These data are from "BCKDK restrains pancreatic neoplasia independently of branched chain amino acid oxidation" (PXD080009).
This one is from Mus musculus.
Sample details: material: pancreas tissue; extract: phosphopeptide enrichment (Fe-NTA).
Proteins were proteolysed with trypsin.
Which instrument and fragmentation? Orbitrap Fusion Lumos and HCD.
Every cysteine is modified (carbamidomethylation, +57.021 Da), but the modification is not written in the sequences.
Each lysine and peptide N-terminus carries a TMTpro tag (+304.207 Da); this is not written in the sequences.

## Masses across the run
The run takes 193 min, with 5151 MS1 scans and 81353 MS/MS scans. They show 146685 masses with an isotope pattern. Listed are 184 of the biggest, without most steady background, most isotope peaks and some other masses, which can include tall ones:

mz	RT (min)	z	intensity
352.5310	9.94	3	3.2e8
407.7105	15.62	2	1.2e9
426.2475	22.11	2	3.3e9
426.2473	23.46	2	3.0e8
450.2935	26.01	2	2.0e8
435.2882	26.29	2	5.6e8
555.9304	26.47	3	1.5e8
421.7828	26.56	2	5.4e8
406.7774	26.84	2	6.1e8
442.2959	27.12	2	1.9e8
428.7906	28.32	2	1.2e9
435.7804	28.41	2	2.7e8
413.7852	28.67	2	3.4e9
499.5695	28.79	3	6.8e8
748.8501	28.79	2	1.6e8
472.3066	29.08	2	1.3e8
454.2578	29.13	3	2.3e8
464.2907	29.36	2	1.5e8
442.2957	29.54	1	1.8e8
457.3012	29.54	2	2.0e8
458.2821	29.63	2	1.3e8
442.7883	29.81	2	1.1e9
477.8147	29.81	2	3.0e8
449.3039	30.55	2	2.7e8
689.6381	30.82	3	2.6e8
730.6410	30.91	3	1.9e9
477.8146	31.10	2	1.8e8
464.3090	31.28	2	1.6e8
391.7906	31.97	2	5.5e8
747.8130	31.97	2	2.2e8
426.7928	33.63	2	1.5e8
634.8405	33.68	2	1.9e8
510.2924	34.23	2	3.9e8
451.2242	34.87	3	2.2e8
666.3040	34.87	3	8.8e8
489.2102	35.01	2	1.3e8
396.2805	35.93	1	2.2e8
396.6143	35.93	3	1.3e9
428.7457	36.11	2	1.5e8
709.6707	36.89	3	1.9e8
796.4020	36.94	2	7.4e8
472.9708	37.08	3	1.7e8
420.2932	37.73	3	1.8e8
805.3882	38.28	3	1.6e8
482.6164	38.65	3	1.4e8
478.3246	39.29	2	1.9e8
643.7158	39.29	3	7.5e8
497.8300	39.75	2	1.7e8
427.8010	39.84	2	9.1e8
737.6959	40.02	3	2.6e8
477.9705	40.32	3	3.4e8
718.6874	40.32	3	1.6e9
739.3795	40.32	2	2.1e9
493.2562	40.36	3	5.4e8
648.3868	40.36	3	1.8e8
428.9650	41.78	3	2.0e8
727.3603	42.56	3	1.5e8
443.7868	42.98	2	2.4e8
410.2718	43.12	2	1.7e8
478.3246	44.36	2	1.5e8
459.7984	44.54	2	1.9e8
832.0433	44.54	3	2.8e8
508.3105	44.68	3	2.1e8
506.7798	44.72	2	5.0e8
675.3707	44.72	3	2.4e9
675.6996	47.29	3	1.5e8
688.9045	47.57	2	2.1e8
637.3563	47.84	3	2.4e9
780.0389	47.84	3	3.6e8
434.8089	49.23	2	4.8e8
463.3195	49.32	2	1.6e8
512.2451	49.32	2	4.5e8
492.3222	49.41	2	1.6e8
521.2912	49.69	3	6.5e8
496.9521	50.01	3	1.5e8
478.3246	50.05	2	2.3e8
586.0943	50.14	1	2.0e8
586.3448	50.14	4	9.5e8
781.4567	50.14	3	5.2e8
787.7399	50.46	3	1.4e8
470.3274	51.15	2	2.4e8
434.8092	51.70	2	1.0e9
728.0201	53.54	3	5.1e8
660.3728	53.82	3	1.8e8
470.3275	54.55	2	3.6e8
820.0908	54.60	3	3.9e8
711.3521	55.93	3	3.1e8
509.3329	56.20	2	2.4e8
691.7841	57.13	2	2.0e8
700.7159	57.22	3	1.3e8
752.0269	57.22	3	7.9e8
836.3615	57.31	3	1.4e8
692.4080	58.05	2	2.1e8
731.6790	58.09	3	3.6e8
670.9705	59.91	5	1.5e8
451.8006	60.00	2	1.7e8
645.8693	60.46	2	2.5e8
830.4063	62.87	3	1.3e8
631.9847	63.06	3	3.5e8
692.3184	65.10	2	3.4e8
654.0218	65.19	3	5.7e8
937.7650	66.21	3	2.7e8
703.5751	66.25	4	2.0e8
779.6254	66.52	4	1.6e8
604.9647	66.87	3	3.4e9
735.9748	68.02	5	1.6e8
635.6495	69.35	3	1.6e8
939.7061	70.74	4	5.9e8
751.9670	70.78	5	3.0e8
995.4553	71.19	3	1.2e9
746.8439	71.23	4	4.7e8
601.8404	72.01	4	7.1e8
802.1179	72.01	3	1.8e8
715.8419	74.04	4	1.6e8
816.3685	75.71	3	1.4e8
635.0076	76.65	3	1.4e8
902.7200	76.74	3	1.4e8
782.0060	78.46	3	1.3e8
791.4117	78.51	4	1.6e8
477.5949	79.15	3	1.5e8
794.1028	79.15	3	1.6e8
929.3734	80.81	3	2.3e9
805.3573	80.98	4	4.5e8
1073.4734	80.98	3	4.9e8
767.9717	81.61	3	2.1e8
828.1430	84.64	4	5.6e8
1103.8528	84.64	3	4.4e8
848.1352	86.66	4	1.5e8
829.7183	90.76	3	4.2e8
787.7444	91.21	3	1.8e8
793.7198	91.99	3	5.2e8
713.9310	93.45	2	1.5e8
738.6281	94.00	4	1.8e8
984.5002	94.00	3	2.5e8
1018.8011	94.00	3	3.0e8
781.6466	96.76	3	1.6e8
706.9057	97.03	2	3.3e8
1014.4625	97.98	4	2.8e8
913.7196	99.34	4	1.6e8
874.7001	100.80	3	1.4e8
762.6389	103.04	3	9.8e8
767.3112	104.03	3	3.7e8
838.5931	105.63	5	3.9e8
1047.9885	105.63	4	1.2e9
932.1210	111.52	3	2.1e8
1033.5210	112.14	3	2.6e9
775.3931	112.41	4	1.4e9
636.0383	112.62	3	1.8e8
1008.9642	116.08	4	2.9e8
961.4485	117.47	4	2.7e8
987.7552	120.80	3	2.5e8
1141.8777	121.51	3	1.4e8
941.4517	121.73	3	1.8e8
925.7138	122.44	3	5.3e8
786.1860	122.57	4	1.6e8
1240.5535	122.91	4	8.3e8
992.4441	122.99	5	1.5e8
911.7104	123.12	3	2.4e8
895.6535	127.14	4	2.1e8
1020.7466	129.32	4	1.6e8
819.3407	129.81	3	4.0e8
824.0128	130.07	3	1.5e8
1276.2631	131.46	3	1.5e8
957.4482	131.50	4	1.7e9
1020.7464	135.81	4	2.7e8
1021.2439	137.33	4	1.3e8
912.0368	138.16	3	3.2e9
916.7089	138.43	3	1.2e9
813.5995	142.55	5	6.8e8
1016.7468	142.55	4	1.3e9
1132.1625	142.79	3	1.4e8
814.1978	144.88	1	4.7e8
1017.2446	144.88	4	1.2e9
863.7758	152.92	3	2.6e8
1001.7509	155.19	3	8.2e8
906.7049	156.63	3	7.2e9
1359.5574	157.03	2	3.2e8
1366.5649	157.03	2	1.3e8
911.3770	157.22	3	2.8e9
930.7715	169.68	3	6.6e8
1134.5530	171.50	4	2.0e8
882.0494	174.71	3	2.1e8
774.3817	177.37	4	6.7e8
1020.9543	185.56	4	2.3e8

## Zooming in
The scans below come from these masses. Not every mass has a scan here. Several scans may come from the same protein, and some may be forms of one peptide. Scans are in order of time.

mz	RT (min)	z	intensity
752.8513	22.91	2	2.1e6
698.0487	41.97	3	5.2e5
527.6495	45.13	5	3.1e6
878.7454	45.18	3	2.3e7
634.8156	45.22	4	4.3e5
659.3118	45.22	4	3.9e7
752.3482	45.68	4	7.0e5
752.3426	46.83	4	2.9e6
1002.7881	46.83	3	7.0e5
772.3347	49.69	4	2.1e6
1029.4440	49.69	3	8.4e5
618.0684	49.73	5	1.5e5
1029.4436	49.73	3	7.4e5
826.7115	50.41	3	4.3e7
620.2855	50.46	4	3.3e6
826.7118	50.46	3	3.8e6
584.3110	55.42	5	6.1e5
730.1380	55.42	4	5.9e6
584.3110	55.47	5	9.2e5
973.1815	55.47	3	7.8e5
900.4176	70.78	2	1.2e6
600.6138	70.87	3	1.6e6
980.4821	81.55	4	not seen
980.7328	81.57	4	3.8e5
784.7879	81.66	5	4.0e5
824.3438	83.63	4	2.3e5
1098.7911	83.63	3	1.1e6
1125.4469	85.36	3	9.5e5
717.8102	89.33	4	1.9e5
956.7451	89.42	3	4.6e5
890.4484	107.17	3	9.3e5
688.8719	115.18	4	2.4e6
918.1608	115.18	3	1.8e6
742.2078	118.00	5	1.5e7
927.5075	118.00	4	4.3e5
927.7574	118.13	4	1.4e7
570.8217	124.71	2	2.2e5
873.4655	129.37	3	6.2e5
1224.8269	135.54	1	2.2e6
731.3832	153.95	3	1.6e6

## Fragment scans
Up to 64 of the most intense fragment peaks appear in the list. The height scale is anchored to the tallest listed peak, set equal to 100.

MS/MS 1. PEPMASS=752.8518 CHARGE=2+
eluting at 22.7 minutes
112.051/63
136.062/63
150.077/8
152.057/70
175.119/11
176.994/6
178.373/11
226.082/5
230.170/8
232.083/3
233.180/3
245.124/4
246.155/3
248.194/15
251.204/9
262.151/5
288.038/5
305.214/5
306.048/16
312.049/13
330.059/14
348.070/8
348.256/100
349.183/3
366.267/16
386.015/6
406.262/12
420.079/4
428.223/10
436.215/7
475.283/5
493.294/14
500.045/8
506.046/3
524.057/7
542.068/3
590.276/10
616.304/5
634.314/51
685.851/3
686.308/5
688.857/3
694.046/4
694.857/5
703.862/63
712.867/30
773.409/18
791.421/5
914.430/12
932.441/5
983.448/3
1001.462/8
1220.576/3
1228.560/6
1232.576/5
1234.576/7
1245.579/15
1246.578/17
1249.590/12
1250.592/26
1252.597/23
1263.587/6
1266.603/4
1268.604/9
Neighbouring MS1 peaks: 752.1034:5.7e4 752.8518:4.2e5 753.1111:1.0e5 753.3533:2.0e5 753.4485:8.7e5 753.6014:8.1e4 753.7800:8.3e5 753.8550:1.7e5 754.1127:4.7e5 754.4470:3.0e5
Assignments: 175.119 is y1; 245.124 is y2-NH3; 262.151 is y2; 305.214 is cleaved tag; 349.183 is y3; 406.262 is b1; 436.215 is y4; 475.283 is b2-H2O; 493.294 is b2; 616.304 is y6-H2O; 634.314 is y6; 703.862 is precursor-H3PO4(2+); 773.409 is b5-H3PO4; 914.430 is y9-H3PO4; 1001.462 is y10-H3PO4
Best match: TSPNS(+79.97)PTSSSR
Posterior probability: 95%

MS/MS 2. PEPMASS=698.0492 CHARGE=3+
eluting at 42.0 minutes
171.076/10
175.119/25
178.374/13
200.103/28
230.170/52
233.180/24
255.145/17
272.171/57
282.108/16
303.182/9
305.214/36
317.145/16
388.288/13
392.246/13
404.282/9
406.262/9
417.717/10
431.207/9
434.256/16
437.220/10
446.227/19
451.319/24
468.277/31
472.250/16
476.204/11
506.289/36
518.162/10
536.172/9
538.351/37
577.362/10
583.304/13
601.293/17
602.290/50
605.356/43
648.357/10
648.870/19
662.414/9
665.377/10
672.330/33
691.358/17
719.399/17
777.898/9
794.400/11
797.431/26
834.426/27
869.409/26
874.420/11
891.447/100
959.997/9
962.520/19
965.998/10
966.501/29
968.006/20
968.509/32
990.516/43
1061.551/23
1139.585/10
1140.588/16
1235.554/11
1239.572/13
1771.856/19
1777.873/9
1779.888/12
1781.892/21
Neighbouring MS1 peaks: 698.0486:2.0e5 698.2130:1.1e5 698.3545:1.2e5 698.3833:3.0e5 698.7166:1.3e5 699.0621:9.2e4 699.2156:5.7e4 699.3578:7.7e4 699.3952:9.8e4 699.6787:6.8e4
Assignments: 305.214 is cleaved tag; 406.262 is a1; 434.256 is b1; 451.319 is y1; 538.351 is y2; 648.357 is b6(2+); 691.358 is b3; 777.898 is b9(2+); 797.431 is y5
Best match: EQEKGDGSDSK
Posterior probability: 90%

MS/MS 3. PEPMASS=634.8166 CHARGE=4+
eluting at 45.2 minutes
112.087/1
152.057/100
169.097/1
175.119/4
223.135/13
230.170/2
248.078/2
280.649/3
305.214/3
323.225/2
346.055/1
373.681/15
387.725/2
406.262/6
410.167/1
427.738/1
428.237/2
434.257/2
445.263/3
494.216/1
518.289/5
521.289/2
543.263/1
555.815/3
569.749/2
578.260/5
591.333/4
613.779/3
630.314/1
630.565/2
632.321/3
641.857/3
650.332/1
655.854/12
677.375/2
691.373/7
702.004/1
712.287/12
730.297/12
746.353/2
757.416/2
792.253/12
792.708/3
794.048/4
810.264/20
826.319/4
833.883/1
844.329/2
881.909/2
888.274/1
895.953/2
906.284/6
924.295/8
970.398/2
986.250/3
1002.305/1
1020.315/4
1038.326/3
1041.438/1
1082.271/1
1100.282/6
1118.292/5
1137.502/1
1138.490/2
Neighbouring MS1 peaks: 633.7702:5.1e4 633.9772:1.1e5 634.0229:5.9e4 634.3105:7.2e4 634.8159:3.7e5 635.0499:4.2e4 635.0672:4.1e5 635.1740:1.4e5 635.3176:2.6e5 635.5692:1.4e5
Assignments: 112.087 is immonium R-NH3; 175.119 is y1; 223.135 is y4(2+); 280.649 is y5(2+); 305.214 is cleaved tag; 373.681 is y7(2+); 387.725 is b4(2+); 406.262 is a1; 410.167 is internal PAGS(-18.01)D; 427.738 is b5-NH3(2+); 428.237 is y4-NH3; 434.257 is b1; 445.263 is y4; 494.216 is y10(2+); 521.289 is b2; 543.263 is y5-NH3; 555.815 is b8(2+); 569.749 is y12-NH3(2+); 578.260 is y12(2+); 591.333 is b9(2+); 613.779 is y13(2+); 630.314 is precursor-H2O(4+); 630.565 is precursor-NH3(4+); 655.854 is b10(2+); 691.373 is b11(2+); 746.353 is y7; 757.416 is b4-NH3; 881.909 is y19(2+); 895.953 is b16(2+); 970.398 is y10-NH3; 1041.438 is y11-NH3; 1137.502 is y12-H2O; 1138.490 is y12-NH3
Best match: ESPRPPAAAEAPAGS(-18.01)DGEDGGRR
Posterior probability: 75%
Next best: ESPRPPAAAEAPAGSD(-18.01)GEDGGRR (10%)

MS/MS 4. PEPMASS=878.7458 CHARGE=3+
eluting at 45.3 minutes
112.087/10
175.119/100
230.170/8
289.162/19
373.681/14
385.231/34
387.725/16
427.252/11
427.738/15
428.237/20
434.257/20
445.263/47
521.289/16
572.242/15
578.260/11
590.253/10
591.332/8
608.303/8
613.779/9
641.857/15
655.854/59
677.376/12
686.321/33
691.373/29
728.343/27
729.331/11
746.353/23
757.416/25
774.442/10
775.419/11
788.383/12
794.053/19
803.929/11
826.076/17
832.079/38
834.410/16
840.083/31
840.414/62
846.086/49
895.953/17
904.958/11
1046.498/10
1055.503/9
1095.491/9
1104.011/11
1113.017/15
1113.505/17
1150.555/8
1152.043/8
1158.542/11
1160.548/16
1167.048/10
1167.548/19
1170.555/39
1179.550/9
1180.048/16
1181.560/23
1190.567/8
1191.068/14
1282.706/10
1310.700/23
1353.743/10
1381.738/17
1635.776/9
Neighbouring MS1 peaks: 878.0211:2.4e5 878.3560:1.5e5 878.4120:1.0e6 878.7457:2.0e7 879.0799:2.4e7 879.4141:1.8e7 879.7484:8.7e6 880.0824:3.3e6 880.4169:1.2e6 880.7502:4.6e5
Assignments: 112.087 is immonium R-NH3; 175.119 is y1; 373.681 is y7(2+); 387.725 is b4(2+); 427.252 is y4-H2O; 427.738 is b5-NH3(2+); 428.237 is y4-NH3; 434.257 is b1; 445.263 is y4; 521.289 is b2; 578.260 is y12-H3PO4(2+); 591.332 is b9(2+); 613.779 is y13-H3PO4(2+); 655.854 is b10(2+); 691.373 is b11(2+); 728.343 is y7-H2O; 729.331 is y7-NH3; 746.353 is y7; 757.416 is b4-NH3; 774.442 is b4; 775.419 is b13(2+); 803.929 is b14(2+); 846.086 is precursor-H3PO4(3+); 895.953 is b16-H3PO4(2+); 1046.498 is b19-H3PO4(2+); 1095.491 is b19(2+); 1181.560 is b22-H3PO4(2+); 1282.706 is a10; 1310.700 is b10; 1353.743 is a11; 1381.738 is b11
Best match: ESPRPPAAAEAPAGS(+79.97)DGEDGGRR
Posterior probability: 99%

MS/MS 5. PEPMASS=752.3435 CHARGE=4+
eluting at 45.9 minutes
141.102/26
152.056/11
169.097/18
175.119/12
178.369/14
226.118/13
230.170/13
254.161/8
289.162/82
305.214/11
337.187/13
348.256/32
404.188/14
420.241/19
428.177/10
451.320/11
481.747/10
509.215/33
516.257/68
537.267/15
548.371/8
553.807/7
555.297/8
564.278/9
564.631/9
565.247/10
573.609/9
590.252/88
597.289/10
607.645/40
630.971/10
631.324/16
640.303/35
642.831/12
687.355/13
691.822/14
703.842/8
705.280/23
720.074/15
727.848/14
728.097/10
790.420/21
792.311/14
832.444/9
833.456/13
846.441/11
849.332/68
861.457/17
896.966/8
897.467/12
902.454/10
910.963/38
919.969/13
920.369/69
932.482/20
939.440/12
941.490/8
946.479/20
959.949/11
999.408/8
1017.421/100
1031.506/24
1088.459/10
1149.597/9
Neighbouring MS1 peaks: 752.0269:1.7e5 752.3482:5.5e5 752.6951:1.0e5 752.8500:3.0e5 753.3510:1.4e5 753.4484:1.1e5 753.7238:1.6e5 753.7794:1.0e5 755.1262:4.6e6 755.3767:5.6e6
Assignments: 141.102 is internal PA-CO; 169.097 is internal PA; 175.119 is y1; 226.118 is internal PAG; 254.161 is internal PR; 289.162 is y3; 305.214 is cleaved tag; 337.187 is internal PPAA; 404.188 is y4; 420.241 is b1; 428.177 is internal PAGSD; 481.747 is b6(2+); 509.215 is y11(2+); 516.257 is b7-H3PO4(2+); 537.267 is internal PPAAAE; 565.247 is b7(2+); 573.609 is b13(3+); 590.252 is y6; 597.289 is b14(3+); 640.303 is b15(3+); 642.831 is b9-H3PO4(2+); 691.822 is b9(2+); 705.280 is y7; 727.848 is precursor-H3PO4(4+); 728.097 is precursor-H3PO4(4+) 13C; 792.311 is y8; 846.441 is b14-H3PO4(2+); 849.332 is y9; 910.963 is b15-H3PO4(2+); 920.369 is y10; 939.440 is y20(2+); 946.479 is b16-H3PO4(2+); 959.949 is b15(2+); 999.408 is y11-H2O; 1017.421 is y11; 1031.506 is b7-H3PO4; 1088.459 is y12
Best match: DGAERES(+79.97)PRPPAAAEAPAGSDGEDGGR
Posterior probability: 99%

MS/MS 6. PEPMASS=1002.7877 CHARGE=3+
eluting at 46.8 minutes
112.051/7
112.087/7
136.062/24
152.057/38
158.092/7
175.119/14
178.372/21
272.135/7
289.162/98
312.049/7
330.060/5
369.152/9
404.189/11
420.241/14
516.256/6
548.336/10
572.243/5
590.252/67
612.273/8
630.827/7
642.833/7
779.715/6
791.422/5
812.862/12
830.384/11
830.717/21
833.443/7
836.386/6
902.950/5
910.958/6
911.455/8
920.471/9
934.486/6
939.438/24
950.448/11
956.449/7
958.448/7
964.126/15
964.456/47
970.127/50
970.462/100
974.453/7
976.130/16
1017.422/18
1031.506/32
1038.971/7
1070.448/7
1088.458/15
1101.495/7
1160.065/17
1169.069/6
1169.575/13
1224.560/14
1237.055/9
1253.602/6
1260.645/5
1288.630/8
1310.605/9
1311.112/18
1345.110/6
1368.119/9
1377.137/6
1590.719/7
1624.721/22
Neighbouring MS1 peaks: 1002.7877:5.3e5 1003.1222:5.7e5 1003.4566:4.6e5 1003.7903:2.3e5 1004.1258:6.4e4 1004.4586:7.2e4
The same neutral mass as scan 5, at another charge. The peaks in common include scan 5's b1, y1, y3, y4, y6, y11, y12 and y20(2+).
Assignments: 112.087 is immonium R-NH3; 158.092 is y1-NH3; 175.119 is y1; 272.135 is y3-NH3; 289.162 is y3; 404.189 is y4; 420.241 is b1; 516.256 is b7-H3PO4(2+); 572.243 is y6-H2O; 590.252 is y6; 642.833 is b9-H3PO4(2+); 812.862 is y18(2+); 833.443 is b5; 910.958 is b15-H3PO4(2+); 911.455 is b15-H3PO4(2+) 13C; 939.438 is y20(2+); 970.127 is precursor-H3PO4(3+); 970.462 is precursor-H3PO4(3+) 13C; 1017.422 is y11; 1031.506 is b7-H3PO4; 1070.448 is y12-H2O; 1088.458 is y12; 1160.065 is b21-H3PO4(2+); 1310.605 is b24-H3PO4(2+); 1311.112 is b24-H3PO4(2+) 13C; 1624.721 is y18
Best match: DGAERES(+79.97)PRPPAAAEAPAGSDGEDGGR
Posterior probability: 90%

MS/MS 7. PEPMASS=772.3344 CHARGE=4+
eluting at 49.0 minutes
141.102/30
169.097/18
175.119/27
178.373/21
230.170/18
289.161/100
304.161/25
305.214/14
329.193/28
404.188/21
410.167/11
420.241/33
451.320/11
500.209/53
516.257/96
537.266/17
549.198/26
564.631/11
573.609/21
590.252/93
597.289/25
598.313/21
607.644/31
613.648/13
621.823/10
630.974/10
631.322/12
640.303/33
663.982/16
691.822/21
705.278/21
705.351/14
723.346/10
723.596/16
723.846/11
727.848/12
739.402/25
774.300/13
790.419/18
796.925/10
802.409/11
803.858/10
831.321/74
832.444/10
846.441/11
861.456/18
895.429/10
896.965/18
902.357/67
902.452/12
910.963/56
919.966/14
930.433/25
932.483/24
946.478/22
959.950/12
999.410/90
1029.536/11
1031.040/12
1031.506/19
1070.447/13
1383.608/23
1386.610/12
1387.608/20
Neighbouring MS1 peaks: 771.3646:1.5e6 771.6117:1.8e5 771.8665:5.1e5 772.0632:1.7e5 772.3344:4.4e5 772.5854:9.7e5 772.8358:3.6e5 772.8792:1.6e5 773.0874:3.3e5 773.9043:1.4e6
Relative to scan 5, the neutral mass is about 79.96 Da heavier. The peaks in common include that scan's b14(3+), b15(2+), b15(3+), y1, y3, y4, y6 and y7. Moved by the same mass, divided by the ion's charge: that scan's y11(2+) to 549.198.
Assignments: 141.102 is internal PA-CO; 169.097 is internal PA; 175.119 is y1; 289.161 is y3; 305.214 is cleaved tag; 404.188 is y4; 420.241 is b1; 500.209 is y11-H3PO4(2+); 516.257 is b7-H3PO4(2+); 537.266 is internal PPAAAE; 549.198 is y11(2+); 573.609 is b13(3+); 590.252 is y6; 597.289 is b14(3+); 640.303 is b15(3+); 663.982 is b16(3+); 691.822 is b9(2+); 705.278 is y7; 774.300 is y8-H3PO4; 803.858 is y18-H3PO4(2+); 831.321 is y9-H3PO4; 846.441 is b14-H3PO4(2+); 895.429 is b14(2+); 902.357 is y10-H3PO4; 910.963 is b15-H3PO4(2+); 930.433 is y20-H3PO4(2+); 946.478 is b16-H3PO4(2+); 959.950 is b15(2+); 999.410 is y11-H3PO4; 1031.506 is b7-H3PO4; 1070.447 is y12-H3PO4
Best match: DGAERES(+79.97)PRPPAAAEAPAGS(+79.97)DGEDGGR
Posterior probability: 99%

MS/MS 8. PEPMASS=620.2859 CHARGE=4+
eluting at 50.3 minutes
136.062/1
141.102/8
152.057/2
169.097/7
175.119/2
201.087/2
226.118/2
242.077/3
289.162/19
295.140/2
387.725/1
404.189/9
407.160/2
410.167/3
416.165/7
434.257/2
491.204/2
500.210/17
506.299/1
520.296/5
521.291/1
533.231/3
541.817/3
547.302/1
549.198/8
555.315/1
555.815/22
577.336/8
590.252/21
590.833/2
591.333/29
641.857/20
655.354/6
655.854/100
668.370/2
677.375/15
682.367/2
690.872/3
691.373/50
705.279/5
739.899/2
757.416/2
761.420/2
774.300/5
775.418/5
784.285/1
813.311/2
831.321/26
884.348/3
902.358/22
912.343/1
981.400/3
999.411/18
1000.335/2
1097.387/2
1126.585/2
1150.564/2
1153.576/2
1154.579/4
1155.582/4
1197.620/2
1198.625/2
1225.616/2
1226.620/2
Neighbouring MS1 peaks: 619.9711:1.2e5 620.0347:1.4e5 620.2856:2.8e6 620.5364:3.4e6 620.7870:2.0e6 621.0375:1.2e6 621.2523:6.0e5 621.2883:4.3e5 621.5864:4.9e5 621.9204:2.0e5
Compared with scan 4, the neutral mass is about 156.10 Da lighter. Recurring here: scan 4's b1, b2, b4(2+), b9(2+), b10(2+), b11(2+), b13(2+) and y1. Shifted by that mass: scan 4's y4 to 289.162 (y3 here), y7 to 590.252 (y6 here).
Assignments: 141.102 is internal PA-CO; 169.097 is internal PA; 175.119 is y1; 201.087 is internal AE; 226.118 is internal PAG; 289.162 is y3; 387.725 is b4(2+); 404.189 is y4; 416.165 is y9-H3PO4(2+); 434.257 is b1; 500.210 is y11-H3PO4(2+); 520.296 is b7(2+); 521.291 is b2; 533.231 is y5; 547.302 is b8-NH3(2+); 549.198 is y11(2+); 555.815 is b8(2+); 590.252 is y6; 591.333 is b9(2+); 655.854 is b10(2+); 682.367 is b11-H2O(2+); 691.373 is b11(2+); 705.279 is y7; 739.899 is b12(2+); 757.416 is b4-NH3; 774.300 is y8-H3PO4; 775.418 is b13(2+); 831.321 is y9-H3PO4; 902.358 is y10-H3PO4; 999.411 is y11-H3PO4; 1000.335 is y10; 1097.387 is y11
Best match: ESPRPPAAAEAPAGS(+79.97)DGEDGGR
Posterior probability: 99%

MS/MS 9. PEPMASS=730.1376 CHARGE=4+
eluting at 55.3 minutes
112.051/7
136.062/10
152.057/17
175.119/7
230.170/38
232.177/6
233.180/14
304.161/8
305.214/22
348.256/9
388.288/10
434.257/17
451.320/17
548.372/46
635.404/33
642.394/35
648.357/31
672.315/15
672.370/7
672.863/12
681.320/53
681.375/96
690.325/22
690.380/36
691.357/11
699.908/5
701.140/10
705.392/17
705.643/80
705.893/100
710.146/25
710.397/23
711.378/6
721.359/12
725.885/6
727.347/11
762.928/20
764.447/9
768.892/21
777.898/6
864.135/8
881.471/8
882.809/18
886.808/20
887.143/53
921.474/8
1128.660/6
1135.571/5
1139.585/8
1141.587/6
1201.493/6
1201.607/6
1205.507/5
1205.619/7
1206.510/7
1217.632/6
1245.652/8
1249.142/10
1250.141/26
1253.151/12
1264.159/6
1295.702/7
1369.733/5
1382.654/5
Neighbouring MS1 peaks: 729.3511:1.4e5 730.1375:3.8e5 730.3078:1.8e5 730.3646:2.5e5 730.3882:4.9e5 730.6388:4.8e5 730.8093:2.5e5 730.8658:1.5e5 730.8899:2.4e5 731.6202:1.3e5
Compared with scan 2, this peptide measures about 825.40 Da heavier. The peaks in common include scan 2's b1, b3, b6(2+) and y1.
Assignments: 305.214 is cleaved tag; 434.257 is b1; 451.320 is y1; 548.372 is y2; 635.404 is y3; 642.394 is y6(2+); 648.357 is b6(2+); 691.357 is b3; 699.908 is y7(2+); 705.643 is precursor-H3PO4(4+); 705.893 is precursor-H3PO4(4+) 13C; 711.378 is b8-H3PO4(2+); 725.885 is precursor-NH3(4+); 762.928 is y9-H3PO4(2+); 764.447 is y4; 768.892 is b9-H3PO4(2+); 1295.702 is b6
Best match: EQEKGDGS(+79.97)DSKESPK
Posterior probability: 99%

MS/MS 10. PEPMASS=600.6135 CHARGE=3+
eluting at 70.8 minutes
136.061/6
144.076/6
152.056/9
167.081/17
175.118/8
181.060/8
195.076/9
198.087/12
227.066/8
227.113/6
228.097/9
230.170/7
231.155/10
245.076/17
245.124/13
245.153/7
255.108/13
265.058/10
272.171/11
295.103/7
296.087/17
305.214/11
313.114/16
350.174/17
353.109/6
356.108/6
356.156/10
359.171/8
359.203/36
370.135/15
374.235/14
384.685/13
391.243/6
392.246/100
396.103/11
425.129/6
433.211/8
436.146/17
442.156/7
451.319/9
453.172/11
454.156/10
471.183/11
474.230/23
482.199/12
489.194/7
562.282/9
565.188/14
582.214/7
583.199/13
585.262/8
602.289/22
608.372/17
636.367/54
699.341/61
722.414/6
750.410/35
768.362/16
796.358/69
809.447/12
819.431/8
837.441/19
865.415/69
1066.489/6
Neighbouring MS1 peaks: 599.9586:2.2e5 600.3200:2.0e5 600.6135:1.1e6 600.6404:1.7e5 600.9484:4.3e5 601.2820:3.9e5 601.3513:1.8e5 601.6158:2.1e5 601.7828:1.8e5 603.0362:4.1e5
Assignments: 175.118 is y1; 265.058 is internal PS(+79.97); 272.171 is y2; 305.214 is cleaved tag; 350.174 is y6(2+); 359.171 is internal PFN; 359.203 is y3; 384.685 is y7-H3PO4(2+); 392.246 is b1; 433.211 is y8-H3PO4(2+); 474.230 is y4; 482.199 is y8(2+); 585.262 is y5-NH3; 602.289 is y5; 608.372 is a3; 636.367 is b3; 699.341 is y6; 722.414 is a4; 750.410 is b4; 768.362 is y7-H3PO4; 809.447 is a5; 819.431 is b5-H2O; 837.441 is b5; 865.415 is y8-H3PO4; 1066.489 is y10-H3PO4
Best match: SPFNSPS(+79.97)PQDSPR
Posterior probability: 99%

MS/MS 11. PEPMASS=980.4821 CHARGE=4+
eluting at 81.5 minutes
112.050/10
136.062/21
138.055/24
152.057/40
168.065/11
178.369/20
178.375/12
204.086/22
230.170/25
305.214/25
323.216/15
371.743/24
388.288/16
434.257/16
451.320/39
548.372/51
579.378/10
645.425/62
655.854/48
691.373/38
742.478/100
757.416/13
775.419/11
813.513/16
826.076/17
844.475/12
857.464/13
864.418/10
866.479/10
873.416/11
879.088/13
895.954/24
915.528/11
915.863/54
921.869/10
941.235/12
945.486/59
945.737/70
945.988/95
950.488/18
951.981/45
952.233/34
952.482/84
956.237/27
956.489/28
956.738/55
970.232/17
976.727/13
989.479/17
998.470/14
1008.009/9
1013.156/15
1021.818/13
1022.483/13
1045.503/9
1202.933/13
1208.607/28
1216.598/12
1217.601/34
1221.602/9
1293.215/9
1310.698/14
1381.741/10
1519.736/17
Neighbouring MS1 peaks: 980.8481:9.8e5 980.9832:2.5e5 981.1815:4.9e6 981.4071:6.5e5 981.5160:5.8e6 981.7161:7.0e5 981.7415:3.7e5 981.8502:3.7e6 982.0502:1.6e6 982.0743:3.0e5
Against scan 4, the neutral mass is about 1284.68 Da heavier. Shared peaks include that scan's b1, b10, b10(2+), b11, b11(2+) and b13(2+).
Assignments: 305.214 is cleaved tag; 323.216 is y3(2+); 371.743 is y4(2+); 434.257 is b1; 451.320 is y1; 548.372 is y2; 645.425 is y3; 655.854 is b10(2+); 691.373 is b11(2+); 742.478 is y4; 757.416 is b4-NH3; 775.419 is b13(2+); 813.513 is y5; 895.954 is b16-H3PO4(2+); 1310.698 is b10; 1381.741 is b11
Best match: ESPRPPAAAEAPAGS(+79.97)DGEDGGRRDFVEAPPPK
Posterior probability: 90%

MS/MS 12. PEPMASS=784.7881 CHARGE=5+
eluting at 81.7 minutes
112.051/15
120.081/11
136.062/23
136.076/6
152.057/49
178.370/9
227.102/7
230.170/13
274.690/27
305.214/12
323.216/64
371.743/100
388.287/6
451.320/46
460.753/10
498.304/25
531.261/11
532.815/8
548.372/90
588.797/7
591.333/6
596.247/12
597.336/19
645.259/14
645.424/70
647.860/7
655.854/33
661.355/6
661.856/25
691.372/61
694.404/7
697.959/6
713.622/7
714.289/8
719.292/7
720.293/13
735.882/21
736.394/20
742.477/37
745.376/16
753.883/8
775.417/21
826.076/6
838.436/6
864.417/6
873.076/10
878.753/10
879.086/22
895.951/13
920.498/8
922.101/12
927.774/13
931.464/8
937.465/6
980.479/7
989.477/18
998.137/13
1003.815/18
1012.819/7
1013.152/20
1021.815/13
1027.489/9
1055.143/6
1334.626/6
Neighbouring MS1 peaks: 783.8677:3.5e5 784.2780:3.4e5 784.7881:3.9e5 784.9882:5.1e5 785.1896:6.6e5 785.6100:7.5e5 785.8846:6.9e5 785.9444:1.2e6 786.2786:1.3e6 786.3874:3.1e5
Assignments: 120.081 is immonium F; 274.690 is y2(2+); 305.214 is cleaved tag; 323.216 is y3(2+); 371.743 is y4(2+); 451.320 is y1; 548.372 is y2; 591.333 is b9(2+); 645.424 is y3; 655.854 is b10(2+); 691.372 is b11(2+); 742.477 is y4; 775.417 is b13(2+); 838.436 is b15-H3PO4(2+); 895.951 is b16-H3PO4(2+); 980.479 is precursor(4+)
Best match: ESPRPPAAAEAPAGS(+79.97)DGEDGGRRDFVEAPPPK picked at isotope +1
Posterior probability: 90%

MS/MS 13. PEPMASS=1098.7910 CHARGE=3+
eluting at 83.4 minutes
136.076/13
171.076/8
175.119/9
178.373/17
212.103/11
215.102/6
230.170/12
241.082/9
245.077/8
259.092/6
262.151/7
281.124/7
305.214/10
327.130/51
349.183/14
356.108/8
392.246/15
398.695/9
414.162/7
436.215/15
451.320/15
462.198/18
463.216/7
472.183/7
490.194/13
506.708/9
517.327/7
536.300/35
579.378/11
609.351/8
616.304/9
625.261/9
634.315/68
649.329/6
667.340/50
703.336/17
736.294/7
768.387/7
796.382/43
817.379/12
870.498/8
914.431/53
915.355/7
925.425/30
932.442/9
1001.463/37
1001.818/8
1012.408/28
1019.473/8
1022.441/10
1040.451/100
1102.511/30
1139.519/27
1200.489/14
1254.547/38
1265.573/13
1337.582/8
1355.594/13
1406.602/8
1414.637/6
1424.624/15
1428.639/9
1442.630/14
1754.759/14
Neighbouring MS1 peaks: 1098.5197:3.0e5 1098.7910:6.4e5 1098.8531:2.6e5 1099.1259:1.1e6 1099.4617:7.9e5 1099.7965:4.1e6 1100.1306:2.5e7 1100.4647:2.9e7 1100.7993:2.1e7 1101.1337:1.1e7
Compared with scan 1, this peptide measures about 1789.66 Da heavier. Shared peaks include that scan's y1, y2, y3, y4 and y6.
Assignments: 136.076 is immonium Y; 175.119 is y1; 212.103 is internal PN; 215.102 is internal DV; 241.082 is internal EE-H2O; 245.077 is internal ED; 259.092 is internal EE; 262.151 is y2; 305.214 is cleaved tag; 327.130 is internal PGGD; 349.183 is y3; 392.246 is b1; 436.215 is y4; 490.194 is internal PGGDY; 506.708 is y9(2+); 536.300 is b3; 616.304 is y6-H2O; 634.315 is y6; 649.329 is b4-H2O; 667.340 is b4; 703.336 is y7-H3PO4; 768.387 is a5; 796.382 is b5; 817.379 is y8-H3PO4; 914.431 is y9-H3PO4; 915.355 is y8; 925.425 is b6; 1001.463 is y10-H3PO4; 1012.408 is y9; 1022.441 is b7-H2O; 1040.451 is b7; 1102.511 is y11-H3PO4; 1139.519 is b8; 1200.489 is y11; 1254.547 is b9; 1265.573 is y12-H3PO4; 1337.582 is b10-H2O; 1355.594 is b10; 1414.637 is a11; 1424.624 is b11-H2O; 1428.639 is y13-H3PO4; 1442.630 is b11; 1754.759 is y17-H3PO4
Best match: SGSMEEDVDTSPGGDYYTSPNS(+79.97)PTSSSR
Posterior probability: 99%

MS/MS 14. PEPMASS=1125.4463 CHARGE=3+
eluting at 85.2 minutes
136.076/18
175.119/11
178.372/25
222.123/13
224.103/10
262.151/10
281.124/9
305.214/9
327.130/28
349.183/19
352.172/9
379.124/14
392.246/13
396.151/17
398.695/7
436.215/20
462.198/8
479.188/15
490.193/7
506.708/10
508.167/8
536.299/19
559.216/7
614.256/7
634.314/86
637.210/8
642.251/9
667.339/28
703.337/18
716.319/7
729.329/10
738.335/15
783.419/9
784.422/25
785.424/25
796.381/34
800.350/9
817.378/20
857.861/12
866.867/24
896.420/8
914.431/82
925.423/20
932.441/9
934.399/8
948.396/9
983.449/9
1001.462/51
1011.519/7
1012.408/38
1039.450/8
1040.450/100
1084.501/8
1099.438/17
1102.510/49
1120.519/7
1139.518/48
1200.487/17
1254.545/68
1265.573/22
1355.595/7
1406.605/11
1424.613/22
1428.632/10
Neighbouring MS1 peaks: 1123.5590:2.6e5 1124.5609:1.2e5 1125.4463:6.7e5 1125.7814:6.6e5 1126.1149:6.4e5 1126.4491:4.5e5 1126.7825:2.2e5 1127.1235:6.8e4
Compared with scan 13, this peptide measures about 79.97 Da heavier. The peaks in common include scan 13's y1, y2, y3, y4, y6, y9, y9(2+) and y11.
Assignments: 136.076 is immonium Y; 175.119 is y1; 262.151 is y2; 305.214 is cleaved tag; 327.130 is internal PGGD; 349.183 is y3; 352.172 is y7-H3PO4(2+); 392.246 is b1; 436.215 is y4; 490.193 is internal PGGDY; 506.708 is y9(2+); 536.299 is b3; 634.314 is y6; 667.339 is b4; 703.337 is y7-H3PO4; 796.381 is b5; 817.378 is y8-H3PO4; 914.431 is y9-H3PO4; 925.423 is b6; 1001.462 is y10-H3PO4; 1012.408 is y9; 1040.450 is b7; 1099.438 is y10; 1102.510 is y11-H3PO4; 1139.518 is b8; 1200.487 is y11; 1254.545 is b9; 1265.573 is y12-H3PO4; 1355.595 is b10; 1424.613 is b11-H3PO4; 1428.632 is y13-H3PO4
Best match: SGSMEEDVDTS(+79.97)PGGDYYTSPNS(+79.97)PTSSSR
Posterior probability: 98%

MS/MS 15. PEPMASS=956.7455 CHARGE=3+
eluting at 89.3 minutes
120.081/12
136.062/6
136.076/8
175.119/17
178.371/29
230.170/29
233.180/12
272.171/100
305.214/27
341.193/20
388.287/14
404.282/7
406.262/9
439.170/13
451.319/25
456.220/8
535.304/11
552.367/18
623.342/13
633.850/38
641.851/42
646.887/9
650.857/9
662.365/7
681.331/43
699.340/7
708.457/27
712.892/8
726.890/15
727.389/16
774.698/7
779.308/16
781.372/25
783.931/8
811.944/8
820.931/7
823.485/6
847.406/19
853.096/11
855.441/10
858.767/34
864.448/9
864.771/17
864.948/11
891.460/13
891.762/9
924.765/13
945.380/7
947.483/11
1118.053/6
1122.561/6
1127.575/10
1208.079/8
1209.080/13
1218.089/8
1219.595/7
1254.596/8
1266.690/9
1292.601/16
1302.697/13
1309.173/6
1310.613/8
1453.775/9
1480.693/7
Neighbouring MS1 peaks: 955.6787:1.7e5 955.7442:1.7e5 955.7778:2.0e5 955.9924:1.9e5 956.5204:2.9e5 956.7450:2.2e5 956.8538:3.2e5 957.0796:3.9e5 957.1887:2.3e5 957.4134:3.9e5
Assignments: 120.081 is immonium F; 175.119 is y1; 272.171 is y2; 305.214 is cleaved tag; 341.193 is y3-H3PO4; 406.262 is b1; 439.170 is y3; 456.220 is y4-H3PO4; 535.304 is b2; 641.851 is b6-H3PO4(2+); 681.331 is y6-H3PO4; 779.308 is y6; 781.372 is b4; 820.931 is b9-H3PO4(2+); 864.448 is b10-H3PO4(2+); 864.948 is b10-H3PO4(2+) 13C; 945.380 is y8-H3PO4
Best match: TEMDKS(+79.97)PFNSPS(+79.97)PQDS(+79.97)PR
Posterior probability: 85%
Next best: TEMDKSPFNS(+79.97)PS(+79.97)PQDS(+79.97)PR (10%)

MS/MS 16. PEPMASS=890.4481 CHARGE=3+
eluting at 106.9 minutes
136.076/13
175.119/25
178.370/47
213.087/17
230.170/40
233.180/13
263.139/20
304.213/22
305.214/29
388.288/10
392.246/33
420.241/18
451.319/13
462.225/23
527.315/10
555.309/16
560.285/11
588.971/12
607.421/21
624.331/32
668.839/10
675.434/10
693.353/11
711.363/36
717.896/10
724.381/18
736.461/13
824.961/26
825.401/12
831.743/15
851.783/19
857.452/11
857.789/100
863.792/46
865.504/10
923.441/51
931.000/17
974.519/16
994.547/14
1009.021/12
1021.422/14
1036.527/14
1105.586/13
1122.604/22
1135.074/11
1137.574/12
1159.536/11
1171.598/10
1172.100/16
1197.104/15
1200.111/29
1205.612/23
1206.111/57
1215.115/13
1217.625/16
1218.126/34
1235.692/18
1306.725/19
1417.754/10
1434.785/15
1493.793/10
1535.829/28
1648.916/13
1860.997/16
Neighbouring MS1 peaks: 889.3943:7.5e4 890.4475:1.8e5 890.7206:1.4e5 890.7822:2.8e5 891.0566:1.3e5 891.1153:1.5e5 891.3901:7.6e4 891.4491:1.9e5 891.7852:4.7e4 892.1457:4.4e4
Assignments: 136.076 is immonium Y; 175.119 is y1; 213.087 is internal PD; 304.213 is y2(2+); 305.214 is cleaved tag; 392.246 is b1; 527.315 is a2; 555.309 is b2; 607.421 is y2; 624.331 is b3-H2O; 711.363 is b4-H3PO4; 717.896 is y9(2+); 736.461 is y3; 824.961 is y11(2+); 857.789 is precursor-H3PO4(3+); 865.504 is y4; 923.441 is b6-H3PO4; 931.000 is y13(2+); 994.547 is y5; 1009.021 is y15-H3PO4(2+); 1021.422 is b6; 1036.527 is b7-H3PO4; 1105.586 is y6-NH3; 1122.604 is y6; 1137.574 is b8-H3PO4; 1235.692 is y7; 1306.725 is y8; 1417.754 is y9-NH3; 1434.785 is y9; 1535.829 is y10; 1648.916 is y11; 1860.997 is y13
Best match: SYSS(+79.97)PDITQALQEEEKR
Posterior probability: 55%
Next best: SYS(+79.97)SPDITQALQEEEKR (45%)

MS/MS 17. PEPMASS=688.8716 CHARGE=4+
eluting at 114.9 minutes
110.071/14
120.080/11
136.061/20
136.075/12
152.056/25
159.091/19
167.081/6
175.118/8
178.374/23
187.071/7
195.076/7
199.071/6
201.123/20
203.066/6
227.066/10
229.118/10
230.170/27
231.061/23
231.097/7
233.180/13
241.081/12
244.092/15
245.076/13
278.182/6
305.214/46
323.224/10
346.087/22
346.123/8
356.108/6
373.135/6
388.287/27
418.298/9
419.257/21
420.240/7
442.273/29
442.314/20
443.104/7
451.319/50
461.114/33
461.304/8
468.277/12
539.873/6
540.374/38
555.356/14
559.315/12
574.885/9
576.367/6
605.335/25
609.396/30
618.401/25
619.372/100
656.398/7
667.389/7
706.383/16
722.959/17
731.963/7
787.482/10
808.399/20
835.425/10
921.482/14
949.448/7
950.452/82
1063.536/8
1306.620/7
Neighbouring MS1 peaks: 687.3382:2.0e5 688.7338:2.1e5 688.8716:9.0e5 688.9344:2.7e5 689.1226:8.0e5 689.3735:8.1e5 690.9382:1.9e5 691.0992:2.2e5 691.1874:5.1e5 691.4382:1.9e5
Assignments: 159.091 is immonium W; 244.092 is internal EGG; 305.214 is cleaved tag; 346.123 is internal TED; 419.257 is b1; 442.314 is y2(2+); 451.319 is y1; 540.374 is y4(2+); 574.885 is y5-H3PO4(2+); 605.335 is b2; 618.401 is y6-H3PO4(2+); 667.389 is y6(2+); 706.383 is b3; 731.963 is y9-H3PO4(2+); 835.425 is b4; 950.452 is b5; 1063.536 is b6; 1306.620 is b9
Best match: NWTEDIEGGISS(+79.97)PVKK
Posterior probability: 98%

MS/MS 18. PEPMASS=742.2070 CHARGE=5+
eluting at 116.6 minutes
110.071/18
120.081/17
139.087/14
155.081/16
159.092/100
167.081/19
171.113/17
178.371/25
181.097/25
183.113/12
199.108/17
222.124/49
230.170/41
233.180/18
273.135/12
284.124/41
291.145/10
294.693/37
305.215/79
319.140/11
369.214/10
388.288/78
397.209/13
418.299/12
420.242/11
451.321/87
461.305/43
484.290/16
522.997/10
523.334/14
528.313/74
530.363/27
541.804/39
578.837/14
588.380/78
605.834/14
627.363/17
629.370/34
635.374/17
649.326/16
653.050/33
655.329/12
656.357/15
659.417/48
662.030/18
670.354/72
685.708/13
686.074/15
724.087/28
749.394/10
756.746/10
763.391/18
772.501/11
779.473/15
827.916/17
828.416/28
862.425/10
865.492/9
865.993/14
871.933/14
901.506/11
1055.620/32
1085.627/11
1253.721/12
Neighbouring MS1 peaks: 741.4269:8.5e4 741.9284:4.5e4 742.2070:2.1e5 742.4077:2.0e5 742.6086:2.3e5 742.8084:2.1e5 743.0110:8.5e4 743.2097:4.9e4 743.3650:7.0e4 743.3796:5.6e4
Assignments: 110.071 is immonium H; 120.081 is immonium F; 159.092 is immonium W; 284.124 is internal PGE; 294.693 is y2(2+); 305.215 is cleaved tag; 397.209 is internal PGEI; 451.321 is y1; 528.313 is y7(2+); 578.837 is y8(2+); 588.380 is y2; 627.363 is y9(2+); 659.417 is y3; 662.030 is b10(3+); 685.708 is b11(3+); 756.746 is b13(3+); 772.501 is y4; 1055.620 is y7; 1085.627 is b13-H3PO4(2+); 1253.721 is y9
Best match: KGS(+79.97)KVGDFGDAVNWPTPGEIAHK
Posterior probability: 90%

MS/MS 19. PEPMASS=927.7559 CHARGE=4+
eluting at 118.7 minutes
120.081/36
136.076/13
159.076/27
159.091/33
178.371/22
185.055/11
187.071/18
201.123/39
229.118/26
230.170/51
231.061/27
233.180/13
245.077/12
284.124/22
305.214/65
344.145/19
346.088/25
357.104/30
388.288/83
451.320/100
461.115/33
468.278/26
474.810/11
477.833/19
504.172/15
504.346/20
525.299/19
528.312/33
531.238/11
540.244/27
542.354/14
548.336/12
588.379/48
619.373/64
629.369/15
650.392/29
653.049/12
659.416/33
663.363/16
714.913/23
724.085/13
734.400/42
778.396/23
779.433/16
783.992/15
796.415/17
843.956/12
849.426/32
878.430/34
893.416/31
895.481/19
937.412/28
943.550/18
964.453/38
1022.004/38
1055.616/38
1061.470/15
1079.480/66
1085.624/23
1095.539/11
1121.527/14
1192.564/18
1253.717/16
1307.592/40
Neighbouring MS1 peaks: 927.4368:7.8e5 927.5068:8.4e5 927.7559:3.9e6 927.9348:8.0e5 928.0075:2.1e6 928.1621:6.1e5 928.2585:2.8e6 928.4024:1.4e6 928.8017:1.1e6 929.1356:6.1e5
Assignments: 120.081 is immonium F; 159.091 is immonium W; 284.124 is internal PGE; 305.214 is cleaved tag; 451.320 is y1; 528.312 is y7(2+); 588.379 is y2; 659.416 is y3; 783.992 is b7-H3PO4(2+); 943.550 is b10-H3PO4(2+); 1055.616 is y7; 1085.624 is b13-H3PO4(2+); 1253.717 is y9
Best match: KGS(+79.97)KVGDFGDAVNWPTPGEIAHK picked at isotope +1
Posterior probability: 85%

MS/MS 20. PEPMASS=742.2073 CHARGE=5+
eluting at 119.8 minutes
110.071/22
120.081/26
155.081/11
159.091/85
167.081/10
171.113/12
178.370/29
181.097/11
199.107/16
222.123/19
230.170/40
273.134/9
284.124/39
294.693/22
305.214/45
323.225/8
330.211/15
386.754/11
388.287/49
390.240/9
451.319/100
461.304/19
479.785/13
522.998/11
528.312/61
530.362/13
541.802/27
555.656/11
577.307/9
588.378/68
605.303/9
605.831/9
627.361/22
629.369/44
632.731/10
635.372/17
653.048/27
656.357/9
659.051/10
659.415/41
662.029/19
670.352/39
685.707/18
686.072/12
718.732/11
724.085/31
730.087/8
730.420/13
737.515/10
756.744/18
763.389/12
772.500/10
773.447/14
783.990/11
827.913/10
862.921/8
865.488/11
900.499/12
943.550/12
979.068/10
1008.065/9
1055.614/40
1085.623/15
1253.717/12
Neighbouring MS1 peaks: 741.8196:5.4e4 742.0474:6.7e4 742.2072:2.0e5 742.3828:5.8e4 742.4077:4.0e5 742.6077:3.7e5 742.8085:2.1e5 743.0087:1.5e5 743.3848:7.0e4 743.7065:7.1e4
Same precursor as scan 18, but 3 min later. Recurring here: that scan's y2, y2(2+), y3, y4, y7, y7(2+), y9 and y9(2+).
Assignments: 110.071 is immonium H; 120.081 is immonium F; 155.081 is internal PG; 159.091 is immonium W; 171.113 is internal AV; 181.097 is internal PT-H2O; 199.107 is internal PT; 284.124 is internal PGE; 294.693 is y2(2+); 305.214 is cleaved tag; 330.211 is y3(2+); 386.754 is y4(2+); 451.319 is y1; 479.785 is y6(2+); 528.312 is y7(2+); 555.656 is b7(3+); 588.378 is y2; 605.303 is internal PGEIAH; 627.361 is y9(2+); 659.415 is y3; 662.029 is b10(3+); 685.707 is b11(3+); 718.732 is b12(3+); 737.515 is b1; 756.744 is b13(3+); 772.500 is y4; 783.990 is b7-H3PO4(2+); 943.550 is b10-H3PO4(2+); 979.068 is b11-H3PO4(2+); 1055.614 is y7; 1085.623 is b13-H3PO4(2+); 1253.717 is y9
Best match: KGS(+79.97)KVGDFGDAVNWPTPGEIAHK
Posterior probability: 99%

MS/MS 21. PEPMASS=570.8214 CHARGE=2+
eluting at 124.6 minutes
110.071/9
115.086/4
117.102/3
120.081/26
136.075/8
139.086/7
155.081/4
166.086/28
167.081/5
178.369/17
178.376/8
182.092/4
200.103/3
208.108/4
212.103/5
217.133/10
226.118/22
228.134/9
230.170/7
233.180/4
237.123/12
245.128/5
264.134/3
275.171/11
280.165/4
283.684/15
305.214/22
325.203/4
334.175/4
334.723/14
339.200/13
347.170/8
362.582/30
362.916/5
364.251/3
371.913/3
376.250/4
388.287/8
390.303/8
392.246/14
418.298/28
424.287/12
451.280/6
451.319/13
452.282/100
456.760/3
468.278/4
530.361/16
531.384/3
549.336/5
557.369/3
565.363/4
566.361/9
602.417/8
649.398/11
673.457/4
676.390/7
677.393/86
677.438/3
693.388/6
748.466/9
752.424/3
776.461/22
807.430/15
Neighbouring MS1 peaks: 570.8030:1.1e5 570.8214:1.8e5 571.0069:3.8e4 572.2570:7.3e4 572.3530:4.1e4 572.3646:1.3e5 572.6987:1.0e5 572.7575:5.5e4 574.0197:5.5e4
Assignments: 120.081 is immonium F; 166.086 is y1; 237.123 is y2; 305.214 is cleaved tag; 347.170 is y3-H2O; 424.287 is a1; 452.282 is b1; 549.336 is b2; 649.398 is a3; 677.393 is b3; 748.466 is a4; 776.461 is b4
Best match: FPQVQAF
Posterior probability: 98%

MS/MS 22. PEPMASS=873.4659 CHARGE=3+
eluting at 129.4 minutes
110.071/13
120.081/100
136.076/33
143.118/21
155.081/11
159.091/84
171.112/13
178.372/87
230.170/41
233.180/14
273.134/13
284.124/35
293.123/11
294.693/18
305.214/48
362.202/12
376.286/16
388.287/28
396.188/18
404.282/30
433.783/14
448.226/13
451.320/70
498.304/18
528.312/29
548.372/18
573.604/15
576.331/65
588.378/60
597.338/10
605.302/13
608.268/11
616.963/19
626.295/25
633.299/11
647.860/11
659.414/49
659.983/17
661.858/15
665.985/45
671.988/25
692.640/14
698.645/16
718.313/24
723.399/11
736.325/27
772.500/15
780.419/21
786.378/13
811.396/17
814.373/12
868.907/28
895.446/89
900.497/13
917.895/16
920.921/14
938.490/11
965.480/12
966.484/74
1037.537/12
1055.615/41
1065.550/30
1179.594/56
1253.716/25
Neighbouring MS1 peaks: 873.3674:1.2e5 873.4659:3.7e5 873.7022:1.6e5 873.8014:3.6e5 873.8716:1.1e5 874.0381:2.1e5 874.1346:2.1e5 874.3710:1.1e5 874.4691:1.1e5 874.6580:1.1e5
Compared with scan 18, the neutral mass is about 1088.62 Da lighter. Shared peaks include that scan's y1, y2, y2(2+), y3, y4, y7, y7(2+) and y9.
Assignments: 110.071 is immonium H; 120.081 is immonium F; 143.118 is internal AV-CO; 155.081 is internal PG; 159.091 is immonium W; 171.112 is internal AV; 284.124 is internal PGE; 294.693 is y2(2+); 305.214 is cleaved tag; 376.286 is a1; 404.282 is b1; 451.320 is y1; 528.312 is y7(2+); 576.331 is b3; 588.378 is y2; 605.302 is internal PGEIAH; 659.414 is y3; 723.399 is b4; 772.500 is y4; 780.419 is b5; 895.446 is b6; 938.490 is a7; 966.484 is b7; 1055.615 is y7; 1065.550 is b8; 1179.594 is b9; 1253.716 is y9
Best match: VGDFGDAVNWPTPGEIAHK
Posterior probability: 99%

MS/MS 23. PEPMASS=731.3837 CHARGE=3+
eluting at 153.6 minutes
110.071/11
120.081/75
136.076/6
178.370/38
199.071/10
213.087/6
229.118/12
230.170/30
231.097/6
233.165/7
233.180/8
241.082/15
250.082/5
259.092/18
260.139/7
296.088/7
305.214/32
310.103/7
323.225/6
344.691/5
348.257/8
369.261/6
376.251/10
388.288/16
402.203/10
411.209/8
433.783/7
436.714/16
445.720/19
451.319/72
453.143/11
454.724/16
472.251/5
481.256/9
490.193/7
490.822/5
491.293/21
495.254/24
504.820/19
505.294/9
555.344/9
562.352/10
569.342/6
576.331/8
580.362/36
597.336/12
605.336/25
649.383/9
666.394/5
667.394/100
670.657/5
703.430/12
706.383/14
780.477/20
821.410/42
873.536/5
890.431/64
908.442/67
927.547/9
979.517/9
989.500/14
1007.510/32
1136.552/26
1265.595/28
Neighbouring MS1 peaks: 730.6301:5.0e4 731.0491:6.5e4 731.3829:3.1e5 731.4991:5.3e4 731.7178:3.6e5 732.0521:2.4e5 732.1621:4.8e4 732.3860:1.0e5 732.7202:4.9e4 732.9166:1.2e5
Assignments: 120.081 is immonium F; 229.118 is internal VE; 231.097 is internal EE-CO; 241.082 is internal EE-H2O; 259.092 is internal EE; 305.214 is cleaved tag; 451.319 is y1; 491.293 is b1; 562.352 is y2-H2O; 580.362 is y2; 605.336 is b2; 649.383 is y3-H2O; 667.394 is y3; 706.383 is b3; 780.477 is y4; 821.410 is b4; 890.431 is b5-H2O; 908.442 is b5; 927.547 is y5; 979.517 is a6; 989.500 is b6-H2O; 1007.510 is b6; 1136.552 is b7; 1265.595 is b8
Best match: WNTDSVEEFLSEK
Posterior probability: 99%

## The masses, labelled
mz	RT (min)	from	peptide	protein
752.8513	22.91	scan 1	TSPNS(+79.97)PTSSSR	Nfic
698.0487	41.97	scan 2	EQEKGDGSDSK	Larp1
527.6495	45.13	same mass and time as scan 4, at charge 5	ESPRPPAAAEAPAGS(+79.97)DGEDGGRR	Larp1
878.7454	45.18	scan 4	ESPRPPAAAEAPAGS(+79.97)DGEDGGRR	Larp1
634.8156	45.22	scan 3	ESPRPPAAAEAPAGS(-18.01)DGEDGGRR (site uncertain)	Larp1
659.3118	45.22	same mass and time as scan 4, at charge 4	ESPRPPAAAEAPAGS(+79.97)DGEDGGRR	Larp1
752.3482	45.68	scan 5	DGAERES(+79.97)PRPPAAAEAPAGSDGEDGGR	Larp1
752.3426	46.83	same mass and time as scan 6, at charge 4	DGAERES(+79.97)PRPPAAAEAPAGSDGEDGGR	Larp1
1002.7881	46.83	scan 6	DGAERES(+79.97)PRPPAAAEAPAGSDGEDGGR	Larp1
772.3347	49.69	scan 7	DGAERES(+79.97)PRPPAAAEAPAGS(+79.97)DGEDGGR	Larp1
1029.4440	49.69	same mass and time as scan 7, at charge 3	DGAERES(+79.97)PRPPAAAEAPAGS(+79.97)DGEDGGR	Larp1
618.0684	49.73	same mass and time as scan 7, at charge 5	DGAERES(+79.97)PRPPAAAEAPAGS(+79.97)DGEDGGR	Larp1
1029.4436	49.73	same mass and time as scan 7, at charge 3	DGAERES(+79.97)PRPPAAAEAPAGS(+79.97)DGEDGGR	Larp1
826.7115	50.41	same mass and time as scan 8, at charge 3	ESPRPPAAAEAPAGS(+79.97)DGEDGGR	Larp1
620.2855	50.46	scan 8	ESPRPPAAAEAPAGS(+79.97)DGEDGGR	Larp1
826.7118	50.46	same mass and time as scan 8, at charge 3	ESPRPPAAAEAPAGS(+79.97)DGEDGGR	Larp1
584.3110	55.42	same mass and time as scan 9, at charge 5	EQEKGDGS(+79.97)DSKESPK	Larp1
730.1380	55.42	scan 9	EQEKGDGS(+79.97)DSKESPK	Larp1
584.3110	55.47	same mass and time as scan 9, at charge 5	EQEKGDGS(+79.97)DSKESPK	Larp1
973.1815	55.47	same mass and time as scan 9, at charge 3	EQEKGDGS(+79.97)DSKESPK	Larp1
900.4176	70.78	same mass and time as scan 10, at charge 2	SPFNSPS(+79.97)PQDSPR	Nfic
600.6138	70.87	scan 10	SPFNSPS(+79.97)PQDSPR	Nfic
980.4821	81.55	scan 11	ESPRPPAAAEAPAGS(+79.97)DGEDGGRRDFVEAPPPK	Larp1
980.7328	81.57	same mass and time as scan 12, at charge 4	ESPRPPAAAEAPAGS(+79.97)DGEDGGRRDFVEAPPPK picked at isotope +1	Larp1
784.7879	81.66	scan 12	ESPRPPAAAEAPAGS(+79.97)DGEDGGRRDFVEAPPPK picked at isotope +1	Larp1
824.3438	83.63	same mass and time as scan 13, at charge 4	SGSMEEDVDTSPGGDYYTSPNS(+79.97)PTSSSR	Nfic
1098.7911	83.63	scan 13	SGSMEEDVDTSPGGDYYTSPNS(+79.97)PTSSSR	Nfic
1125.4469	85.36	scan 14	SGSMEEDVDTS(+79.97)PGGDYYTSPNS(+79.97)PTSSSR	Nfic
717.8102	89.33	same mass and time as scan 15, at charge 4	TEMDKS(+79.97)PFNSPS(+79.97)PQDS(+79.97)PR (site uncertain)	Nfic
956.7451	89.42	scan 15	TEMDKS(+79.97)PFNSPS(+79.97)PQDS(+79.97)PR (site uncertain)	Nfic
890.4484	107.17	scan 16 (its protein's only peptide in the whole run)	SYSS(+79.97)PDITQALQEEEKR (site uncertain)	Usp8 (rests on one peptide)
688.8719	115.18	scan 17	NWTEDIEGGISS(+79.97)PVKK	Nfic
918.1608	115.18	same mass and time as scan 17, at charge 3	NWTEDIEGGISS(+79.97)PVKK	Nfic
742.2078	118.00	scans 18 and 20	KGS(+79.97)KVGDFGDAVNWPTPGEIAHK	Larp1
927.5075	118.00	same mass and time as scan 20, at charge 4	KGS(+79.97)KVGDFGDAVNWPTPGEIAHK	Larp1
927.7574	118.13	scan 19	KGS(+79.97)KVGDFGDAVNWPTPGEIAHK picked at isotope +1	Larp1
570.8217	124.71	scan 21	FPQVQAF	Selenof
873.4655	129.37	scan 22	VGDFGDAVNWPTPGEIAHK	Larp1
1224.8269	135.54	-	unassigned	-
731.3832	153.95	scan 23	WNTDSVEEFLSEK	Selenof

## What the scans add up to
- Scans 1, 10, 13, 14, 15 and 17: 5 peptides of Nuclear factor 1 C-type (Nfic, P70255). These scans cover residues 284-345 of its 439 residues.
- Scans 2, 3, 4, 5, 6, 7, 8, 9, 11, 12, 18, 19, 20 and 22: 8 peptides of La-related protein 1 (Larp1, Q6ZQ58). These scans cover residues 62-98, 136-158 and 181-195 of its 1072 residues.
- Scans 21 and 23: 2 peptides of Selenoprotein F (Selenof, Q9ERR7). These scans cover residues 98-104 and 146-158 of its 162 residues.